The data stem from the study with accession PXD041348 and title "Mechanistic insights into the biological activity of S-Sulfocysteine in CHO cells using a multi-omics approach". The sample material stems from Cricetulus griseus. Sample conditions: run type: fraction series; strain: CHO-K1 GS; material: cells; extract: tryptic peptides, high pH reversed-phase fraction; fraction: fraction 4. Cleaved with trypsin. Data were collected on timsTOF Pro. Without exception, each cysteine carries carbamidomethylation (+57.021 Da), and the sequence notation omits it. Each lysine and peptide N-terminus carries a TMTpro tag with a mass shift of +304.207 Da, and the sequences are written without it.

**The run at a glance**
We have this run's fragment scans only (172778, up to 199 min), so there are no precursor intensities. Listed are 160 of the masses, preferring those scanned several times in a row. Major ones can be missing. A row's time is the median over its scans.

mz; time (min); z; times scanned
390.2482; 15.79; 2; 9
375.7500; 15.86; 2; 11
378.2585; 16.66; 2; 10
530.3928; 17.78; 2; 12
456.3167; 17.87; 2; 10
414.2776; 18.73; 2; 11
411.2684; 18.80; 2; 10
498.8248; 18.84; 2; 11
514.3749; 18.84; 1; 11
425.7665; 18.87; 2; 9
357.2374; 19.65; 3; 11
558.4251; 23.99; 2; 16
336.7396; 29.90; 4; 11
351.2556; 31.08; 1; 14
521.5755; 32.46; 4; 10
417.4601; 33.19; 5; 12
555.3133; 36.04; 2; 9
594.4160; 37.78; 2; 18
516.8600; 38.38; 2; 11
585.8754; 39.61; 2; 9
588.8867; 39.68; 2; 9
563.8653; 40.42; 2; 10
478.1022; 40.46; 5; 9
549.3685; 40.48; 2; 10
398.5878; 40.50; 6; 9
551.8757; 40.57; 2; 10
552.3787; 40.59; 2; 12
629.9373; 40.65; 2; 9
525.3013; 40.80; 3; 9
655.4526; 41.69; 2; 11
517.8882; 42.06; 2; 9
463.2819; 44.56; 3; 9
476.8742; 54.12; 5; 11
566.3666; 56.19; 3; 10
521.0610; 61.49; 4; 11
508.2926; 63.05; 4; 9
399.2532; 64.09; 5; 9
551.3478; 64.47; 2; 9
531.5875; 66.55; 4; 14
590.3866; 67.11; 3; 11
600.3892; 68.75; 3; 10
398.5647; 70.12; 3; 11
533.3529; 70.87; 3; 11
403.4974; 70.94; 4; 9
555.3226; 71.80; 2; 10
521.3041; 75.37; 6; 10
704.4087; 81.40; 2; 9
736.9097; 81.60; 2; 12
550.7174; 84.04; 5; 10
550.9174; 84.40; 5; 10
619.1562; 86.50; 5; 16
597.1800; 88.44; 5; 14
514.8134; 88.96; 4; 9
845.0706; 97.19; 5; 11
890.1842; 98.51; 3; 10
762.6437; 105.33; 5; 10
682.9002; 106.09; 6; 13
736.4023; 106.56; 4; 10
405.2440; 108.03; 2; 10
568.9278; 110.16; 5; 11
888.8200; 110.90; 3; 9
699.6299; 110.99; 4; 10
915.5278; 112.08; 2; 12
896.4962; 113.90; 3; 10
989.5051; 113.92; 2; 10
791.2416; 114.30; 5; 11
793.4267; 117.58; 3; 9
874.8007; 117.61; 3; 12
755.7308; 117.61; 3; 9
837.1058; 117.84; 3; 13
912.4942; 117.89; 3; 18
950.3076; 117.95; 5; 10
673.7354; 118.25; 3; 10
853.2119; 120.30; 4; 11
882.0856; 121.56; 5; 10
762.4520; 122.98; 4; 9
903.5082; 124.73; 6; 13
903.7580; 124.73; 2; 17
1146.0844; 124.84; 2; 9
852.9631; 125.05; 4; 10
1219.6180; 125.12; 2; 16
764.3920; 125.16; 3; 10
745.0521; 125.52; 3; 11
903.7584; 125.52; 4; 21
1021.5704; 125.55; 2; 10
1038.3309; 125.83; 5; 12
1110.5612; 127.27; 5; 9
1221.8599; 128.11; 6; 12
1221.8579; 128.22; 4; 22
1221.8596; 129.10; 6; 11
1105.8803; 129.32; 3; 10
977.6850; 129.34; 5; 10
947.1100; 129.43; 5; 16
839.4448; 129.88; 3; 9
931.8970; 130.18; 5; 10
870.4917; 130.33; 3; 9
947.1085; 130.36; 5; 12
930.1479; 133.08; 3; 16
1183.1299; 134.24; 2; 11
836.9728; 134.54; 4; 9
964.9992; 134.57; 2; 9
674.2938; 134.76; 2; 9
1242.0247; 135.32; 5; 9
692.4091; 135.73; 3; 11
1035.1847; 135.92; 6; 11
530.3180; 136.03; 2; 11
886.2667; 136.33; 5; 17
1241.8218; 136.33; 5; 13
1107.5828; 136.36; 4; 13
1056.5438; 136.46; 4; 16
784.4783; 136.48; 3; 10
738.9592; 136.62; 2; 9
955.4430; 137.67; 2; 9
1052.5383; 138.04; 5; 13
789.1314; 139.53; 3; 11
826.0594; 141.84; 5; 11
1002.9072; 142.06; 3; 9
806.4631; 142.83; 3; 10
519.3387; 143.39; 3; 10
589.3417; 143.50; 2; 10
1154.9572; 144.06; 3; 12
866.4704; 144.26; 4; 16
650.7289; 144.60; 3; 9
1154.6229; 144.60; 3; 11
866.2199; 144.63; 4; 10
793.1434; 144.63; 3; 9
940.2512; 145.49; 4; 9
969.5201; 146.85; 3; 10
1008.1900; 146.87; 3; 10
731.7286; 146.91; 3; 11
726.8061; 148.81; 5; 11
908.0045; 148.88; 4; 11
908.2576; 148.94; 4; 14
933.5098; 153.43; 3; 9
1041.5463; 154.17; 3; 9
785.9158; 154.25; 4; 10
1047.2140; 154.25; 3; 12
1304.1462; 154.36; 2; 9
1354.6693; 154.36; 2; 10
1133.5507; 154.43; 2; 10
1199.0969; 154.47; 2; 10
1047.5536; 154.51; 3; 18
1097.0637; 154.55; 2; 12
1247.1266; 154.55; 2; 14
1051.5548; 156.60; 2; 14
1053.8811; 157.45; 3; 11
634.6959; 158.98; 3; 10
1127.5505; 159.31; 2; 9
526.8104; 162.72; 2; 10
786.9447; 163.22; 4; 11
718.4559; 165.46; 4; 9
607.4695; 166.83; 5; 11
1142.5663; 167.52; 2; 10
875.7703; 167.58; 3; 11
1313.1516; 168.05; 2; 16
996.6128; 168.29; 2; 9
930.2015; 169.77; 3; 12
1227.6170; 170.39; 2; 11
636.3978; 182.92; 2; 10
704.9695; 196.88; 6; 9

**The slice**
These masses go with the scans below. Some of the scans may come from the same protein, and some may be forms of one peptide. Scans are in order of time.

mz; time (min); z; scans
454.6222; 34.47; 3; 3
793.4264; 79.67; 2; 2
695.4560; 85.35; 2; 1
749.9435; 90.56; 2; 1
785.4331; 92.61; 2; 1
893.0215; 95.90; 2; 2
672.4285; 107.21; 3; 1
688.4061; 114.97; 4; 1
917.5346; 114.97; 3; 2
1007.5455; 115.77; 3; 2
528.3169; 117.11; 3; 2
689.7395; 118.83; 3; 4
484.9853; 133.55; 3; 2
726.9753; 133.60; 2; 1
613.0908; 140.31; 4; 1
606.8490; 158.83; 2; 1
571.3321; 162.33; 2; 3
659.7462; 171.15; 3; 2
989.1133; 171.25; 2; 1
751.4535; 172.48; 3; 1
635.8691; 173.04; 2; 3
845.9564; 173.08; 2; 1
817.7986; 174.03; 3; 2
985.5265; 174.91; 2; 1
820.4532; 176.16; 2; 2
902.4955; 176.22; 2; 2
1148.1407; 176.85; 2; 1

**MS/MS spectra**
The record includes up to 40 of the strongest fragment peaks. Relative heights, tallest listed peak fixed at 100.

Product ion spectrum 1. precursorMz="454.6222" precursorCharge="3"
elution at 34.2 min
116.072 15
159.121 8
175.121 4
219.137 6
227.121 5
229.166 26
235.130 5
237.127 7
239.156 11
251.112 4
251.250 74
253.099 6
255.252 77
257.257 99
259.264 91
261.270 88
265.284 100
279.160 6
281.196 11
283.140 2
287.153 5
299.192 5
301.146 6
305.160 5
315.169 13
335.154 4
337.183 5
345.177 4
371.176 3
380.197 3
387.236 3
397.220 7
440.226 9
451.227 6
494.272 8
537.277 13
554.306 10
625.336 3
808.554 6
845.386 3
ID: KAPPQGR 0.90
From: Vesicle-fusing ATPase (NSF, P18708)
Explained peaks:
y1: 175.121
y4-NH3: 440.226
y5-NH3: 537.277
y5: 554.306
y6: 625.336
b2: 808.554

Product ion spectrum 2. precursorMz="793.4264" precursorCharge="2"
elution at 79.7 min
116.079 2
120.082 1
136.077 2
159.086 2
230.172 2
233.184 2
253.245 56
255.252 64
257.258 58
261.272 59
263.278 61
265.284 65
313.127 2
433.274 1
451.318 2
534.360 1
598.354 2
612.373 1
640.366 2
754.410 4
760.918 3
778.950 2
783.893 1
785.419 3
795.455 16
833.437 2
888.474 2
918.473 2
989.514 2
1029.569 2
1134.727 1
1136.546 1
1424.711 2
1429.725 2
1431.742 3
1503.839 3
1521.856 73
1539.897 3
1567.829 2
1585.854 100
ID: TSFNYAM[Oxidation]K 0.90
From: NAD(P)H dehydrogenase [quinone] 1 (Nqo1, G3I015)
Explained peaks:
immonium F: 120.082
immonium Y: 136.077
y1: 451.318
y2-CH4SO: 534.360
y2: 598.354
a3: 612.373
b3: 640.366
b4: 754.410
y6-CH4SO: 1029.569
precursor: 1585.854

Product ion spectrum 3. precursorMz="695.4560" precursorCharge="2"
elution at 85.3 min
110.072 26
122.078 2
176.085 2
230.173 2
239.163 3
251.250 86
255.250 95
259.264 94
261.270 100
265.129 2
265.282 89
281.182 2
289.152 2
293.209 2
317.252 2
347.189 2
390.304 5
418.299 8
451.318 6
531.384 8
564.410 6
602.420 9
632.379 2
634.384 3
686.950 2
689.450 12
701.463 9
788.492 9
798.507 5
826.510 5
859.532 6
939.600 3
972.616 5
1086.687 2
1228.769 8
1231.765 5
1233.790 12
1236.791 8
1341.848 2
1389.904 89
ID: LLASHLK 0.95
From: Adenine phosphoribosyltransferase (APRT, P47952)
Explained peaks:
immonium H: 110.072
a1: 390.304
b1: 418.299
y1: 451.318
b2: 531.384
y2: 564.410
b3: 602.420
precursor-NH3²⁺: 686.950
b4: 689.450
y3: 701.463
y4: 788.492
b5: 826.510
y5: 859.532
b6: 939.600
y6: 972.616
precursor: 1389.904

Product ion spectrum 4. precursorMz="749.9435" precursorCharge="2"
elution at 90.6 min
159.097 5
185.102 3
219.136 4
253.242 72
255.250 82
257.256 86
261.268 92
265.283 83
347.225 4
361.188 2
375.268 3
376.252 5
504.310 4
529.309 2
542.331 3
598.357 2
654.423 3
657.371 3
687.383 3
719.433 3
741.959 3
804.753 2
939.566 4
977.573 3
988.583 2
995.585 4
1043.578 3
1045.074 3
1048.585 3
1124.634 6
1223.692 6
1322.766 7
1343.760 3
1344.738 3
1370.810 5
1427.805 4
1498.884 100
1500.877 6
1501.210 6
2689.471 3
ID: AQSASLWK 0.35; alternatively none of these 0.65
From: Integrator complex subunit 9 (A0A8C2QPJ0), if the peptide is right
Explained peaks:
b1: 376.252
b2: 504.310
y6-H2O: 977.573
y6: 995.585
b7: 1048.585
precursor: 1498.884

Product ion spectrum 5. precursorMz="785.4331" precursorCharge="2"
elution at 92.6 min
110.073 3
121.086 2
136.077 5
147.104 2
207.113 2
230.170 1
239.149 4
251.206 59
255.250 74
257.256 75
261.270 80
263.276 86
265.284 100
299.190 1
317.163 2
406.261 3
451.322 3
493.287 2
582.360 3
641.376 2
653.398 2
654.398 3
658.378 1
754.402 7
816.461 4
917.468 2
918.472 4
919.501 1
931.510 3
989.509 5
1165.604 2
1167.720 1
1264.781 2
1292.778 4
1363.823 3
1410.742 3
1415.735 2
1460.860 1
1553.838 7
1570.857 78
Relative to scan 2, the neutral mass is about 15.99 Da lighter. The peaks in common include that scan's b4 and y1. Shifted by that mass: that scan's y2 to 582.360.
ID: TSFNYAMK 0.90
From: NAD(P)H dehydrogenase [quinone] 1 (Nqo1, G3I015)
Explained peaks:
immonium Y: 136.077
b1: 406.261
y1: 451.322
y2: 582.360
y3: 653.398
b4: 754.402
y4: 816.461
b5: 917.468

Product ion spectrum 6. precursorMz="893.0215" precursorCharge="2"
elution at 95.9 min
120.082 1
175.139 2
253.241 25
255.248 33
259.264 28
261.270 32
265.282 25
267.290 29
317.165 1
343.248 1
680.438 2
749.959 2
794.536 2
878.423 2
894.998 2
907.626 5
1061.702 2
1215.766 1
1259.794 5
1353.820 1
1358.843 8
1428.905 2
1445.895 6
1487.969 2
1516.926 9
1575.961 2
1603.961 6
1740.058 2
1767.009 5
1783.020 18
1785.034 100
ID: GKLPGPTVSASY 0.90
From: Adenine phosphoribosyltransferase (APRT, P47952)
Explained peaks:
b10-H2O²⁺: 749.959
b2: 794.536
y9: 878.423
b3: 907.626
b5: 1061.702
b7: 1259.794
b9: 1445.895
b10: 1516.926
a11: 1575.961
b11: 1603.961
precursor: 1785.034

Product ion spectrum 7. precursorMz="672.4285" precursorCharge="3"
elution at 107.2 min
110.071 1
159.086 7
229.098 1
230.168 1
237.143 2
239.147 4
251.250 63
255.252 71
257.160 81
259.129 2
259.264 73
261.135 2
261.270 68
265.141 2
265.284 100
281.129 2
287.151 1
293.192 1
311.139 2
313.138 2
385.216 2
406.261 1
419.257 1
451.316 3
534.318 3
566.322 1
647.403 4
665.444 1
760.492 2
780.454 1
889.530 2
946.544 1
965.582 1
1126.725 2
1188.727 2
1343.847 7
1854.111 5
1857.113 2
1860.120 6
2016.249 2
ID: TQILEGWKK 0.90
From: NAD(P)H dehydrogenase [quinone] 1 (Nqo1, G3I015)
Explained peaks:
b1: 406.261
y1: 451.316
b2: 534.318
b3: 647.403
b4: 760.492
b5: 889.530
b6: 946.544
y4: 1126.725

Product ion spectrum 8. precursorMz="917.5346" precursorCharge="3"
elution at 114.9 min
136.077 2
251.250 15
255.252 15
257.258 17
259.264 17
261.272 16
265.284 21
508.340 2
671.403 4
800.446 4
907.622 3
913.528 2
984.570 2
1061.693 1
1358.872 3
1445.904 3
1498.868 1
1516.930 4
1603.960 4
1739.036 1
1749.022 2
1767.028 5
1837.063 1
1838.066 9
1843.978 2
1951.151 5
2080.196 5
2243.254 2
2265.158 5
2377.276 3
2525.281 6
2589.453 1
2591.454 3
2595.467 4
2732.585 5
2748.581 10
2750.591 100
Against scan 6, this peptide measures about 965.55 Da heavier. Recurring here: that scan's b3, b5, b9, b10 and b11. Shifted by that mass: scan 6's y9 to 1843.978 (y15 here).
ID: GKLPGPTVSASYALEYGK 0.99
From: Adenine phosphoribosyltransferase (APRT, P47952)
Explained peaks:
immonium Y: 136.077
y2: 508.340
y3: 671.403
y4: 800.446
b3: 907.622
y5: 913.528
y6: 984.570
b5: 1061.693
b8: 1358.872
b9: 1445.904
b10: 1516.930
b11: 1603.960
a12: 1739.036
b12-H2O: 1749.022
b12: 1767.028
b13: 1838.066
y15: 1843.978
b14: 1951.151
b15: 2080.196
b16: 2243.254
precursor: 2750.591

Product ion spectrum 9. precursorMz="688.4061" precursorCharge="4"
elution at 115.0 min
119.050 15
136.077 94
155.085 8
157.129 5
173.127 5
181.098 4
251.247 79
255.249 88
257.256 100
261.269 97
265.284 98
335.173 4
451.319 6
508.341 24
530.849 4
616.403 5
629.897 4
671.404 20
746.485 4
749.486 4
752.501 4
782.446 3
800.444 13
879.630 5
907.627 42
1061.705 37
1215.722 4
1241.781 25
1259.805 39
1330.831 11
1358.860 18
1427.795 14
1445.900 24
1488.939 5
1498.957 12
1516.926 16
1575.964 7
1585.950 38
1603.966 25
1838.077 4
Same neutral mass as scan 8, in a different charge state and at about the same time. Shared peaks include scan 8's b8, b9, b10, b11, b13, y2, y3 and y4.
ID: GKLPGPTVSASYALEYGK 0.99
From: Adenine phosphoribosyltransferase (APRT, P47952)
Explained peaks:
immonium Y: 136.077
y1: 451.319
y2: 508.341
y3: 671.404
y4-H2O: 782.446
y4: 800.444
a3: 879.630
b3: 907.627
b5: 1061.705
b7-H2O: 1241.781
b7: 1259.805
b8: 1358.860
b9: 1445.900
a10: 1488.939
b10: 1516.926
a11: 1575.964
b11-H2O: 1585.950
b11: 1603.966
b13: 1838.077

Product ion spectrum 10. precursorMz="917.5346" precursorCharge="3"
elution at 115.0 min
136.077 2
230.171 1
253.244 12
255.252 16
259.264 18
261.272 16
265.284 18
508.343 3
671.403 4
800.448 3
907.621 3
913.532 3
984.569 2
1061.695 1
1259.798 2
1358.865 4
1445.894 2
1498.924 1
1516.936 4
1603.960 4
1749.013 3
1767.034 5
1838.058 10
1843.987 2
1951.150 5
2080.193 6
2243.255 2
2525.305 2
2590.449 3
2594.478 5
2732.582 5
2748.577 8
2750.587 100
The same precursor as scan 8 and at about the same time. Shared peaks include scan 8's b15, b16, y2, y3, y4, y5, y6 and y15.
ID: GKLPGPTVSASYALEYGK 0.99
From: Adenine phosphoribosyltransferase (APRT, P47952)
Explained peaks:
immonium Y: 136.077
y2: 508.343
y3: 671.403
y4: 800.448
b3: 907.621
y5: 913.532
y6: 984.569
b5: 1061.695
b7: 1259.798
b8: 1358.865
b9: 1445.894
b10-H2O: 1498.924
b10: 1516.936
b11: 1603.960
b12-H2O: 1749.013
b12: 1767.034
b13: 1838.058
y15: 1843.987
b14: 1951.150
b15: 2080.193
b16: 2243.255
precursor: 2750.587

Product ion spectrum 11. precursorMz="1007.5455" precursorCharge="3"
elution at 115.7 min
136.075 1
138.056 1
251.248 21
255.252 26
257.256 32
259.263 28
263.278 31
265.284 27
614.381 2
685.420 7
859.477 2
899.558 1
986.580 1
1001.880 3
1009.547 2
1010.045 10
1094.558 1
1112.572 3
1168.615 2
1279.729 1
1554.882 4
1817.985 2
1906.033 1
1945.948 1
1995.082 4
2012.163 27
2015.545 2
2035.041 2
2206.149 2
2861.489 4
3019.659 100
ID: LKDAENFQYTSESTLAYK 0.90
From: NAD(P)H dehydrogenase [quinone] 1 (Nqo1, G3I015)
Explained peaks:
immonium Y: 136.075
y2: 614.381
y3: 685.420
b9²⁺: 859.477
y5: 899.558
y6: 986.580
precursor-NH3³⁺: 1001.880
b15²⁺: 1168.615
b6: 1279.729
b8: 1554.882
b11: 1906.033
b12: 2035.041
b14-NH3: 2206.149

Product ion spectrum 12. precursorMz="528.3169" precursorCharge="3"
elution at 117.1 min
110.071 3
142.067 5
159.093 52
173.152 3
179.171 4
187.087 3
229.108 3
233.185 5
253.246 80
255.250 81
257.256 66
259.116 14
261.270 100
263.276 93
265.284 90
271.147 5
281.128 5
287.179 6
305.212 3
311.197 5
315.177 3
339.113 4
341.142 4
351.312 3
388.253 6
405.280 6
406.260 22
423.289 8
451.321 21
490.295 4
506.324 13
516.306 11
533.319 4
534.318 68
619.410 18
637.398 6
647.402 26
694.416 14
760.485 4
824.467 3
Relative to scan 7, this peptide measures about 432.33 Da lighter. The peaks in common include scan 7's b1, b2, b3, b4 and y1.
ID: TQILEGWK 0.99
From: NAD(P)H dehydrogenase [quinone] 1 (Nqo1, G3I015)
Explained peaks:
immonium W: 159.093
tag ion: 305.212
b1: 406.260
y1: 451.321
a2: 506.324
b2-H2O: 516.306
b2: 534.318
a3: 619.410
y2: 637.398
b3: 647.402
y3: 694.416
b4: 760.485

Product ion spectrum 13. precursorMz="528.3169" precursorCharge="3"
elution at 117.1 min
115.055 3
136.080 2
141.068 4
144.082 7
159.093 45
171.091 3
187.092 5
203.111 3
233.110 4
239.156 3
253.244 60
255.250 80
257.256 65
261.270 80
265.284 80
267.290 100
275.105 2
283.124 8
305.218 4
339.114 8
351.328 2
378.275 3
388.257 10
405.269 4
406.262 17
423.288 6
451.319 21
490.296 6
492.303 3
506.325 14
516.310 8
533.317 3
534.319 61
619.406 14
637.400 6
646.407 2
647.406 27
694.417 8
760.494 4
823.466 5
The same precursor as scan 12 and at about the same time. Recurring here: scan 12's b1, b2, b3, b4, y1, y2 and y3.
ID: TQILEGWK 0.99
From: NAD(P)H dehydrogenase [quinone] 1 (Nqo1, G3I015)
Explained peaks:
immonium W: 159.093
b1: 406.262
y1: 451.319
a2: 506.325
b2-H2O: 516.310
b2: 534.319
a3: 619.406
y2: 637.400
b3: 647.406
y3: 694.417
b4: 760.494
y4: 823.466

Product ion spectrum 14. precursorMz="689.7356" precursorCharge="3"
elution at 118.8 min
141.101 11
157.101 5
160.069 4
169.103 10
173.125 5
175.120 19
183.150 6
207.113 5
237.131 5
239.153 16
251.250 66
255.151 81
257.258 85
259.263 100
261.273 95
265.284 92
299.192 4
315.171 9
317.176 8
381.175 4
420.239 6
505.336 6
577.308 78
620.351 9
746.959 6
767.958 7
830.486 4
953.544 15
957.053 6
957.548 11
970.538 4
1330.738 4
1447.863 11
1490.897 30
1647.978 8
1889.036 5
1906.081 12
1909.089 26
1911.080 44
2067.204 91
ID: DISPLLKDPASFR 0.90
From: Adenine phosphoribosyltransferase (APRT, P47952)
Explained peaks:
y1: 175.120
b1: 420.239
a2: 505.336
y5: 577.308
b3: 620.351
y11²⁺: 767.958
b5: 830.486
y10: 1447.863
b8: 1490.897
y12: 1647.978
precursor: 2067.204

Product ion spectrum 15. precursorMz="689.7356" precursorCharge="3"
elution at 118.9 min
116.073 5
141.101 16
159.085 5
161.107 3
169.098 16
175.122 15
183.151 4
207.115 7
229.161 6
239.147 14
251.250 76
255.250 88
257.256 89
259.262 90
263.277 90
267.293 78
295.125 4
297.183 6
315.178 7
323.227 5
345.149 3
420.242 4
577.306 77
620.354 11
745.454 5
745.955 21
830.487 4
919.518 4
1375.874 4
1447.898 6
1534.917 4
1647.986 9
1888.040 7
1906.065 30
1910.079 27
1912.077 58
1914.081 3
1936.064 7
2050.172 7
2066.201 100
The same precursor as scan 14 and at about the same time. Recurring here: scan 14's b1, b3, b5, y1, y5 and y12.
ID: DISPLLKDPASFR 0.90
From: Adenine phosphoribosyltransferase (APRT, P47952)
Explained peaks:
y1: 175.122
b1: 420.242
y5: 577.306
b3: 620.354
b8²⁺: 745.955
b5: 830.487
b7: 1375.874
y11: 1534.917
y12: 1647.986

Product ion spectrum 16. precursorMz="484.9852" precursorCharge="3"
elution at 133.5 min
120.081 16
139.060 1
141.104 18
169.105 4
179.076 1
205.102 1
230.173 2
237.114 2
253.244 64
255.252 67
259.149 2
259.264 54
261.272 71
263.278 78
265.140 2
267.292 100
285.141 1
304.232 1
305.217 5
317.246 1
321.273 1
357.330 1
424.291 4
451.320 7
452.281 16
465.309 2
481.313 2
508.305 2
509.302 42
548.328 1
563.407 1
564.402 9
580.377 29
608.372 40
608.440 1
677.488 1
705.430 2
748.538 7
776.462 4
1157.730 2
ID: FGVPAILK 0.99
From: NAD(P)H dehydrogenase [quinone] 1 (Nqo1, G3I015)
Explained peaks:
immonium F: 120.081
tag ion: 305.217
a1: 424.291
y1: 451.320
b1: 452.281
a2: 481.313
b2: 509.302
y2: 564.402
a3: 580.377
b3: 608.372
y3: 677.488
b4: 705.430
y4: 748.538
b5: 776.462

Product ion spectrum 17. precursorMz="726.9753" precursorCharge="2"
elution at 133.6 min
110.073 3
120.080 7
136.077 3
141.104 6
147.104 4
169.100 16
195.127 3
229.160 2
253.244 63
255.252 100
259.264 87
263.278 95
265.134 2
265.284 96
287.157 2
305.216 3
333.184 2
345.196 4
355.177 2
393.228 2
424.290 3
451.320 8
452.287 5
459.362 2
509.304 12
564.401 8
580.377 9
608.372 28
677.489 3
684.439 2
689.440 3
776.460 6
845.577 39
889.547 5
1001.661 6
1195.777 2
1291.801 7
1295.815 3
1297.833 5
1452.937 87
Same neutral mass as scan 16, in a different charge state and at about the same time. Shared peaks include scan 16's b1, b2, b3, b5, y1, y2 and y3.
ID: FGVPAILK 0.99
From: NAD(P)H dehydrogenase [quinone] 1 (Nqo1, G3I015)
Explained peaks:
immonium F: 120.080
tag ion: 305.216
a1: 424.290
y1: 451.320
b1: 452.287
b2: 509.304
y2: 564.401
a3: 580.377
b3: 608.372
y3: 677.489
b5: 776.460
y5: 845.577
b6: 889.547
y7: 1001.661
precursor: 1452.937

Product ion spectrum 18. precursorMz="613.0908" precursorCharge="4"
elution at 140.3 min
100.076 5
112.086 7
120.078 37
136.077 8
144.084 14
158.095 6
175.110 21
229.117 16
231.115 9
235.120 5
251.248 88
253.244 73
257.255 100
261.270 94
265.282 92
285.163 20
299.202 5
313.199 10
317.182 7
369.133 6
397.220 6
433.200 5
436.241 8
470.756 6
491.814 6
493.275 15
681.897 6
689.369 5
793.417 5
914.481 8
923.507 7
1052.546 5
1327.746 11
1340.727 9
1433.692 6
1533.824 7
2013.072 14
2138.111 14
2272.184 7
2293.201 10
ID: MGIGGLDKEFSDIFRR 0.60; alternatively none of these 0.40
From: Vesicle-fusing ATPase (NSF, P18708), if the peptide is right
Explained peaks:
immonium R-NH3: 112.086
immonium F: 120.078
y1-NH3: 158.095
y6²⁺: 397.220
y7²⁺: 470.756
b2: 493.275
b8-H2O²⁺: 681.897
y5-NH3: 689.369
y6: 793.417

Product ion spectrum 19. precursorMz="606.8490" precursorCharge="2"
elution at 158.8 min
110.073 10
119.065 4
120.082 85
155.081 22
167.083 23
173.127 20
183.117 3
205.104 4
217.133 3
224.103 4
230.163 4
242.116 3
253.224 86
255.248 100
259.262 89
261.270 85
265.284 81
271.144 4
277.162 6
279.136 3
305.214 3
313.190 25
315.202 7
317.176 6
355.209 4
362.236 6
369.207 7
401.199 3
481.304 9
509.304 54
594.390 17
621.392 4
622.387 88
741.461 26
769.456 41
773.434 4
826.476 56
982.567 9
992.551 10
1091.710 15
ID: GFLFGPSLA 0.98
From: Adenine phosphoribosyltransferase (APRT, P47952)
Explained peaks:
immonium F: 120.082
tag ion: 305.214
b1: 362.236
a2: 481.304
b2: 509.304
a3: 594.390
b3: 622.387
a4: 741.461
b4: 769.456
b5: 826.476
b7-H2O: 992.551

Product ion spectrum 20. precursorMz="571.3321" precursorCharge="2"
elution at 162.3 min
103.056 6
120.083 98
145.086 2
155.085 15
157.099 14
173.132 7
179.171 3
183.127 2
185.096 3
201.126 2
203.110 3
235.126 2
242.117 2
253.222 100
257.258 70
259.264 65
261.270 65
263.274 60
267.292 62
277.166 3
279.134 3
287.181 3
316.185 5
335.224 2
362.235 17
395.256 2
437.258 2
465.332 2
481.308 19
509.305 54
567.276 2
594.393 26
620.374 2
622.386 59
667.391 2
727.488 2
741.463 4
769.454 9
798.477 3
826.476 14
Relative to scan 19, the neutral mass is about 71.03 Da lighter. Shared peaks include scan 19's b1, b2, b3, b4 and b5.
ID: GFLFGPSL 0.95
From: Adenine phosphoribosyltransferase (APRT, P47952)
Explained peaks:
y3: 316.185
b1: 362.235
a2: 481.308
b2: 509.305
a3: 594.393
b3: 622.386
a4: 741.463
b4: 769.454
a5: 798.477
b5: 826.476

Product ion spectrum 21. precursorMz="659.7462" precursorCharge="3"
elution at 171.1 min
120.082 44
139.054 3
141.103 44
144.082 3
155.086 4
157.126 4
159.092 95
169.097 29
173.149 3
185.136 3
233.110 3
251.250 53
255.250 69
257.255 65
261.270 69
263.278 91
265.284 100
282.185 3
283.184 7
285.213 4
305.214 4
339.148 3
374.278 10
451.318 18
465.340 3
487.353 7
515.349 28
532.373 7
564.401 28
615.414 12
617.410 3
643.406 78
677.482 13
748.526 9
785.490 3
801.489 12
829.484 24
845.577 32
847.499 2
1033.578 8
Compared with scan 17, this peptide measures about 524.28 Da heavier. Recurring here: scan 17's y1, y2, y3 and y5. Moved by the same mass: scan 17's b2 to 1033.578 (b6 here).
ID: PLQWFGVPAILK 0.99
From: NAD(P)H dehydrogenase [quinone] 1 (Nqo1, G3I015)
Explained peaks:
immonium F: 120.082
int PA-CO: 141.103
immonium W: 159.092
int PA: 169.097
tag ion: 305.214
y1: 451.318
a2: 487.353
b2: 515.349
y2: 564.401
a3: 615.414
b3: 643.406
y3: 677.482
y4: 748.526
a4: 801.489
b4: 829.484
y5: 845.577
b6: 1033.578

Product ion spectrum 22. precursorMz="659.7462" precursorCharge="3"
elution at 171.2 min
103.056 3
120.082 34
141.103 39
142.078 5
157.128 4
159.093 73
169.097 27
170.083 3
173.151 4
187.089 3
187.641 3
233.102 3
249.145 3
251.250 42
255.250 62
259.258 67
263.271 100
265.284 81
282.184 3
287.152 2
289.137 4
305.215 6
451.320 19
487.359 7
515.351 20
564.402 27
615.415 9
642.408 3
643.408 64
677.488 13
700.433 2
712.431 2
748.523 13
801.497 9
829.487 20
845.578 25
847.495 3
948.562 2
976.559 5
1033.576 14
The same precursor as scan 21 and at about the same time. The peaks in common include that scan's b3, b4, b6, y1, y2, y3, y4 and y5.
ID: PLQWFGVPAILK 0.99
From: NAD(P)H dehydrogenase [quinone] 1 (Nqo1, G3I015)
Explained peaks:
immonium F: 120.082
int PA-CO: 141.103
immonium W: 159.093
int PA: 169.097
tag ion: 305.215
y1: 451.320
a2: 487.359
b2: 515.351
y2: 564.402
a3: 615.415
b3: 643.408
y3: 677.488
y4: 748.523
a4: 801.497
b4: 829.487
y5: 845.578
a5: 948.562
b5: 976.559
b6: 1033.576

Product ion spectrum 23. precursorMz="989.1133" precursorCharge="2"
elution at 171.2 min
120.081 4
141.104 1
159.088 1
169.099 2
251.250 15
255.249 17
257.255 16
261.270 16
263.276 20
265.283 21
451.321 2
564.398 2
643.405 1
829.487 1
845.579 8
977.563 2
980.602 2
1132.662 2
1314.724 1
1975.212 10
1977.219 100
The same neutral mass as scan 21, at another charge and at about the same time. Shared peaks include that scan's b3, b4, y1, y2 and y5.
ID: PLQWFGVPAILK 0.90
From: NAD(P)H dehydrogenase [quinone] 1 (Nqo1, G3I015)
Explained peaks:
immonium F: 120.081
y1: 451.321
y2: 564.398
b3: 643.405
b4: 829.487
y5: 845.579
precursor-NH3²⁺: 980.602
b7: 1132.662
precursor: 1977.219

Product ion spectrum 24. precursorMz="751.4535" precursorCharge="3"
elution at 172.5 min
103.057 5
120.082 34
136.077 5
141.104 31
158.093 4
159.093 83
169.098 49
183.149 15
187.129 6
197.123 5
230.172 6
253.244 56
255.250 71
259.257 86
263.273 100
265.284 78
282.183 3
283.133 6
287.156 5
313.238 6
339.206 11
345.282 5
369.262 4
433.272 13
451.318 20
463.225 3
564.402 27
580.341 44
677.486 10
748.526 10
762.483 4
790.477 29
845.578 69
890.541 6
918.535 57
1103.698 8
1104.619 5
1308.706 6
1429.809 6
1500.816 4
Compared with scan 21, the neutral mass is about 275.12 Da heavier. Recurring here: that scan's y1, y2, y3, y4 and y5. Shifted by that mass: that scan's b2 to 790.477 (b4 here), b3 to 918.535 (b5 here), b4 to 1104.619 (b6 here), b6 to 1308.706 (b8 here).
ID: QFPLQWFGVPAILK 0.99
From: NAD(P)H dehydrogenase [quinone] 1 (Nqo1, G3I015)
Explained peaks:
immonium F: 120.082
immonium W: 159.093
int PA: 169.098
int PAI: 282.183
b1: 433.272
y1: 451.318
y2: 564.402
b2: 580.341
y3: 677.486
y4: 748.526
a4: 762.483
b4: 790.477
y5: 845.578
a5: 890.541
b5: 918.535
b6: 1104.619
b8: 1308.706

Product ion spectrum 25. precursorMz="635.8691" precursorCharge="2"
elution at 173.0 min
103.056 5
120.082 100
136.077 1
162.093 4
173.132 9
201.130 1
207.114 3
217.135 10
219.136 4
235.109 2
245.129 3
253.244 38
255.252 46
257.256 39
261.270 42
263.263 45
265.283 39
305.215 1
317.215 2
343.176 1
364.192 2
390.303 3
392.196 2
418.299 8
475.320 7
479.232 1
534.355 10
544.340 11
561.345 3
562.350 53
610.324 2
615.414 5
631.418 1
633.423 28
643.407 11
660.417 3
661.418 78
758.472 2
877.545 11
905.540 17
ID: LGSVPFFSL 0.99
From: Adenine phosphoribosyltransferase (APRT, P47952)
Explained peaks:
immonium F: 120.082
int FS-CO: 207.114
int PF-CO: 217.135
y2: 219.136
int FS: 235.109
int PF: 245.129
tag ion: 305.215
a1: 390.303
int PFF: 392.196
b1: 418.299
b2: 475.320
int PFFS: 479.232
a3: 534.355
b3-H2O: 544.340
b3: 562.350
y5: 610.324
a4: 633.423
b4-H2O: 643.407
b4: 661.418
b5: 758.472
a6: 877.545
b6: 905.540

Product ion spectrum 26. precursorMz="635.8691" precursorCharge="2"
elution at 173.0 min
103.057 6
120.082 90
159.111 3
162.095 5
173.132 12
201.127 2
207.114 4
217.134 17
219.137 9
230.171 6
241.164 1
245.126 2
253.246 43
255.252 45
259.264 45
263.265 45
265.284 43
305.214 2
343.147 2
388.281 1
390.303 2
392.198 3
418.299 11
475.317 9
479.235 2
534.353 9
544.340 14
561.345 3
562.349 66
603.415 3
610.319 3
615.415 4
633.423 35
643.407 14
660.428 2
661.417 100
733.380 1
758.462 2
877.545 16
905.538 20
Same precursor as scan 25 and at about the same time. The peaks in common include that scan's b1, b2, b3, b4, b5, b6 and y5.
ID: LGSVPFFSL 0.99
From: Adenine phosphoribosyltransferase (APRT, P47952)
Explained peaks:
immonium F: 120.082
int PF-CO: 217.134
int PF: 245.126
tag ion: 305.214
a1: 390.303
int PFF: 392.198
b1: 418.299
b2: 475.317
a3: 534.353
b3-H2O: 544.340
b3: 562.349
y5: 610.319
a4: 633.423
b4-H2O: 643.407
b4: 661.417
b5: 758.462
a6: 877.545
b6: 905.538

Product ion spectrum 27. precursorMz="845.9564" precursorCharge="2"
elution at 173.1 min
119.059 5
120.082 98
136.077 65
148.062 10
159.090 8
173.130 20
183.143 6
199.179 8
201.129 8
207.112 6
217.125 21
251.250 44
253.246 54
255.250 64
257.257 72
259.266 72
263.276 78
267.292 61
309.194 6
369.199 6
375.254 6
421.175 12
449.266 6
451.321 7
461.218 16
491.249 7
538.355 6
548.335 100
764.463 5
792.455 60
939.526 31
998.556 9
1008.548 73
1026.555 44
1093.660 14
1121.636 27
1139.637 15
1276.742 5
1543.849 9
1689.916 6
ID: GSVPFFSLLQYE 0.99
From: Adenine phosphoribosyltransferase (APRT, P47952)
Explained peaks:
immonium F: 120.082
immonium Y: 136.077
y1: 148.062
y3-H2O: 421.175
b2: 449.266
b3: 548.335
a5: 764.463
b5: 792.455
b6: 939.526
a7: 998.556
b7-H2O: 1008.548
b7: 1026.555
b8-H2O: 1121.636
b8: 1139.637
b11: 1543.849

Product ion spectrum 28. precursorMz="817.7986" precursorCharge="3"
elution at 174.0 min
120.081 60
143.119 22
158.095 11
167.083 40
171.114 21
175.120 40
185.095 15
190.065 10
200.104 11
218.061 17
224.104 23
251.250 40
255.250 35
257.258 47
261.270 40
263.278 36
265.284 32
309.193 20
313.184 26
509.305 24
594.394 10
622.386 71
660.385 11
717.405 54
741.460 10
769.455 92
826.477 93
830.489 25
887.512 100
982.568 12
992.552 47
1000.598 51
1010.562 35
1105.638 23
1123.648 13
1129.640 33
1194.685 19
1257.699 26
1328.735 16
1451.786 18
Relative to scan 19, this peptide measures about 1238.69 Da heavier. The peaks in common include scan 19's b2, b3, b4 and b5.
ID: GFLFGPSLAQELGLGCVLIR 0.99
From: Adenine phosphoribosyltransferase (APRT, P47952)
Explained peaks:
immonium F: 120.081
int LG-CO: 143.119
y1-NH3: 158.095
int LG: 171.114
y1: 175.120
int GC-CO: 190.065
int AQ: 200.104
int GC: 218.061
b2: 509.305
a3: 594.394
b3: 622.386
y5: 660.385
y6: 717.405
a4: 741.460
b4: 769.455
b5: 826.477
y7: 830.489
y8: 887.512
a7: 982.568
b7-H2O: 992.552
y9: 1000.598
b7: 1010.562
b8-H2O: 1105.638
b8: 1123.648
y10: 1129.640
b9: 1194.685
y11: 1257.699
y12: 1328.735
b11: 1451.786

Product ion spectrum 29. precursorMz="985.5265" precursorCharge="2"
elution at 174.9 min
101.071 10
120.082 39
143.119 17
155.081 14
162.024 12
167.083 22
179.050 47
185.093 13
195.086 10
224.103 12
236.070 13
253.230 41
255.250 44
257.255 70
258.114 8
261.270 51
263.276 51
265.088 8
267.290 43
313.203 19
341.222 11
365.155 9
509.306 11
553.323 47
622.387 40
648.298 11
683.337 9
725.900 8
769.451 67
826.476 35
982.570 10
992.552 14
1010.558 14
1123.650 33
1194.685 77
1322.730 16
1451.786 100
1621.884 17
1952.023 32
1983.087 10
Relative to scan 28, the neutral mass is about 481.34 Da lighter. Shared peaks include scan 28's b2, b3, b4, b5, b7, b8, b9 and b11. Moved by the same mass: scan 28's y5 to 179.050 (y1 here), y6 to 236.070 (y2 here), y10 to 648.298 (y6 here).
ID: GFLFGPSLAQELGLGC 0.99
From: Adenine phosphoribosyltransferase (APRT, P47952)
Explained peaks:
immonium Q: 101.071
immonium F: 120.082
int GP: 155.081
int PS-H2O: 167.083
y1: 179.050
int PS: 185.093
y2: 236.070
b2: 509.306
b3: 622.387
y6: 648.298
b4: 769.451
b5: 826.476
a7: 982.570
b7-H2O: 992.552
b7: 1010.558
b8: 1123.650
b9: 1194.685
b10: 1322.730
b11: 1451.786
b13: 1621.884

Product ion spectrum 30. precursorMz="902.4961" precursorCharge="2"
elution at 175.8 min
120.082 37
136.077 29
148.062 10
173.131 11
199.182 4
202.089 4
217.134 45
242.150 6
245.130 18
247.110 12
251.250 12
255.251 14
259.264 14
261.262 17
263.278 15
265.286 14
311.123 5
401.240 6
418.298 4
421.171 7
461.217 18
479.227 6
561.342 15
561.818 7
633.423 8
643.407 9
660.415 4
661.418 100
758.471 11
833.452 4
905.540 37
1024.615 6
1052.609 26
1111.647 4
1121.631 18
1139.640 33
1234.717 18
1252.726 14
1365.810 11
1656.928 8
Relative to scan 27, the neutral mass is about 113.08 Da heavier. The peaks in common include that scan's y1. Shifted by that mass: that scan's b3 to 661.418 (b4 here), b5 to 905.540 (b6 here), b6 to 1052.609 (b7 here), b7 to 1139.640 (b8 here), b8 to 1252.726 (b9 here).
ID: LGSVPFFSLLQYE 0.99
From: Adenine phosphoribosyltransferase (APRT, P47952)
Explained peaks:
immonium F: 120.082
immonium Y: 136.077
y1: 148.062
int PF-CO: 217.134
int LQ: 242.150
int PF: 245.130
y2: 311.123
b1: 418.298
y3-H2O: 421.171
int PFFS: 479.227
a4: 633.423
b4-H2O: 643.407
b4: 661.418
b5: 758.471
b6: 905.540
a7: 1024.615
b7: 1052.609
a8: 1111.647
b8-H2O: 1121.631
b8: 1139.640
b9-H2O: 1234.717
b9: 1252.726
b10: 1365.810
b12: 1656.928

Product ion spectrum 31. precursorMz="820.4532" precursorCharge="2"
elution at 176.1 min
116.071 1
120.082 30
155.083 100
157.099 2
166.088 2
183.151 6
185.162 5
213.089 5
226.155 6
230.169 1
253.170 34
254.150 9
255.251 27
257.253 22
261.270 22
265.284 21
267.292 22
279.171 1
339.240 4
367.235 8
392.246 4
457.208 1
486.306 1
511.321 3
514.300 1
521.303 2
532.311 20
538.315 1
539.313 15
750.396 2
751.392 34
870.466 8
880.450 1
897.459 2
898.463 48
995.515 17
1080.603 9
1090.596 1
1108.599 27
ID: SFPDFPIPGVLF 0.99
From: Adenine phosphoribosyltransferase (APRT, P47952)
Explained peaks:
immonium F: 120.082
y1: 166.088
int PGV: 254.150
y2: 279.171
int IPGV: 367.235
b1: 392.246
int PDFP: 457.208
a2: 511.321
b2-H2O: 521.303
y5: 532.311
b2: 539.313
b4: 751.392
a5: 870.466
b5-H2O: 880.450
b5: 898.463
b6: 995.515
a7: 1080.603
b7-H2O: 1090.596
b7: 1108.599

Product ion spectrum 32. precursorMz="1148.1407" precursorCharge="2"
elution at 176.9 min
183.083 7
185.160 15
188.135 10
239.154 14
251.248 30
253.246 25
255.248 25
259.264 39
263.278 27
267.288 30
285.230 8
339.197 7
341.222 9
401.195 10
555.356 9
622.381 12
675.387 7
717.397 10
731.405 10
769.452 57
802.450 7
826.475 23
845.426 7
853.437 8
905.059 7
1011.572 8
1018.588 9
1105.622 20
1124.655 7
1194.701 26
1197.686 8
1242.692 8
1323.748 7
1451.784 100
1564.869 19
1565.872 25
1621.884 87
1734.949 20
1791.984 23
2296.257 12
Relative to scan 28, this peptide measures about 156.11 Da lighter. Shared peaks include that scan's b3, b4, b5, b9 and b11. Moved by the same mass: scan 28's y8 to 731.405 (y7 here).
ID: GFLFGPSLAQELGLGCVLI 0.99
From: Adenine phosphoribosyltransferase (APRT, P47952)
Explained peaks:
b3: 622.381
y7: 731.405
b4: 769.452
b5: 826.475
b8-H2O: 1105.622
b9: 1194.701
b11: 1451.784
b12: 1564.869
b12+i: 1565.872
b13: 1621.884
b14: 1734.949
b15: 1791.984

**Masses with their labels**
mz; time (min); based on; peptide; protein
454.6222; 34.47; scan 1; KAPPQGR; NSF
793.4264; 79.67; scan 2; TSFNYAM[Oxidation]K; Nqo1
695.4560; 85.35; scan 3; LLASHLK; APRT
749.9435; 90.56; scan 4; AQSASLWK (only a guess); Integrator complex subunit 9 (A0A8C2QPJ0), if the peptide is right
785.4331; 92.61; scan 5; TSFNYAMK; Nqo1
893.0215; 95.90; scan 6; GKLPGPTVSASY; APRT
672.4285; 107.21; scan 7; TQILEGWKK; Nqo1
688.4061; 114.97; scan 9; GKLPGPTVSASYALEYGK; APRT
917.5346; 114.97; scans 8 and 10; GKLPGPTVSASYALEYGK; APRT
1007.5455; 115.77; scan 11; LKDAENFQYTSESTLAYK; Nqo1
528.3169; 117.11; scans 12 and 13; TQILEGWK; Nqo1
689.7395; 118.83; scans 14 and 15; DISPLLKDPASFR; APRT
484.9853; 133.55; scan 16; FGVPAILK; Nqo1
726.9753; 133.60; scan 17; FGVPAILK; Nqo1
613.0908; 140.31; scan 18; MGIGGLDKEFSDIFRR (uncertain); NSF, if the peptide is right
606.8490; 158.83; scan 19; GFLFGPSLA; APRT
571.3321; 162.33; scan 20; GFLFGPSL; APRT
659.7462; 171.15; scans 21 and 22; PLQWFGVPAILK; Nqo1
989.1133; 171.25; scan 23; PLQWFGVPAILK; Nqo1
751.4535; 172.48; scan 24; QFPLQWFGVPAILK; Nqo1
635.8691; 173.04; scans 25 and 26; LGSVPFFSL; APRT
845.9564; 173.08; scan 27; GSVPFFSLLQYE; APRT
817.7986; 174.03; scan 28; GFLFGPSLAQELGLGCVLIR; APRT
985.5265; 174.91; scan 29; GFLFGPSLAQELGLGC; APRT
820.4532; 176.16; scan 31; SFPDFPIPGVLF; APRT
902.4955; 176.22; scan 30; LGSVPFFSLLQYE; APRT
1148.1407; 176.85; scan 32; GFLFGPSLAQELGLGCVLI; APRT

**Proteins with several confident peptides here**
- Scans 2, 5, 7, 11, 12, 13, 16, 17, 21, 22, 23 and 24: 7 peptides of NAD(P)H dehydrogenase [quinone] 1 (Nqo1, G3I015). These scans cover residues 16-23, 60-77, 101-114 and 202-210 of its 274 residues.
- Scans 3, 6, 8, 9, 10, 14, 15, 19, 20, 25, 26, 27, 28, 29, 30, 31 and 32: 13 peptides of Adenine phosphoribosyltransferase (APRT, P47952). These scans cover residues 15-26, 28-40, 45-51, 68-87, 90-107 and 168-180 of its 180 residues.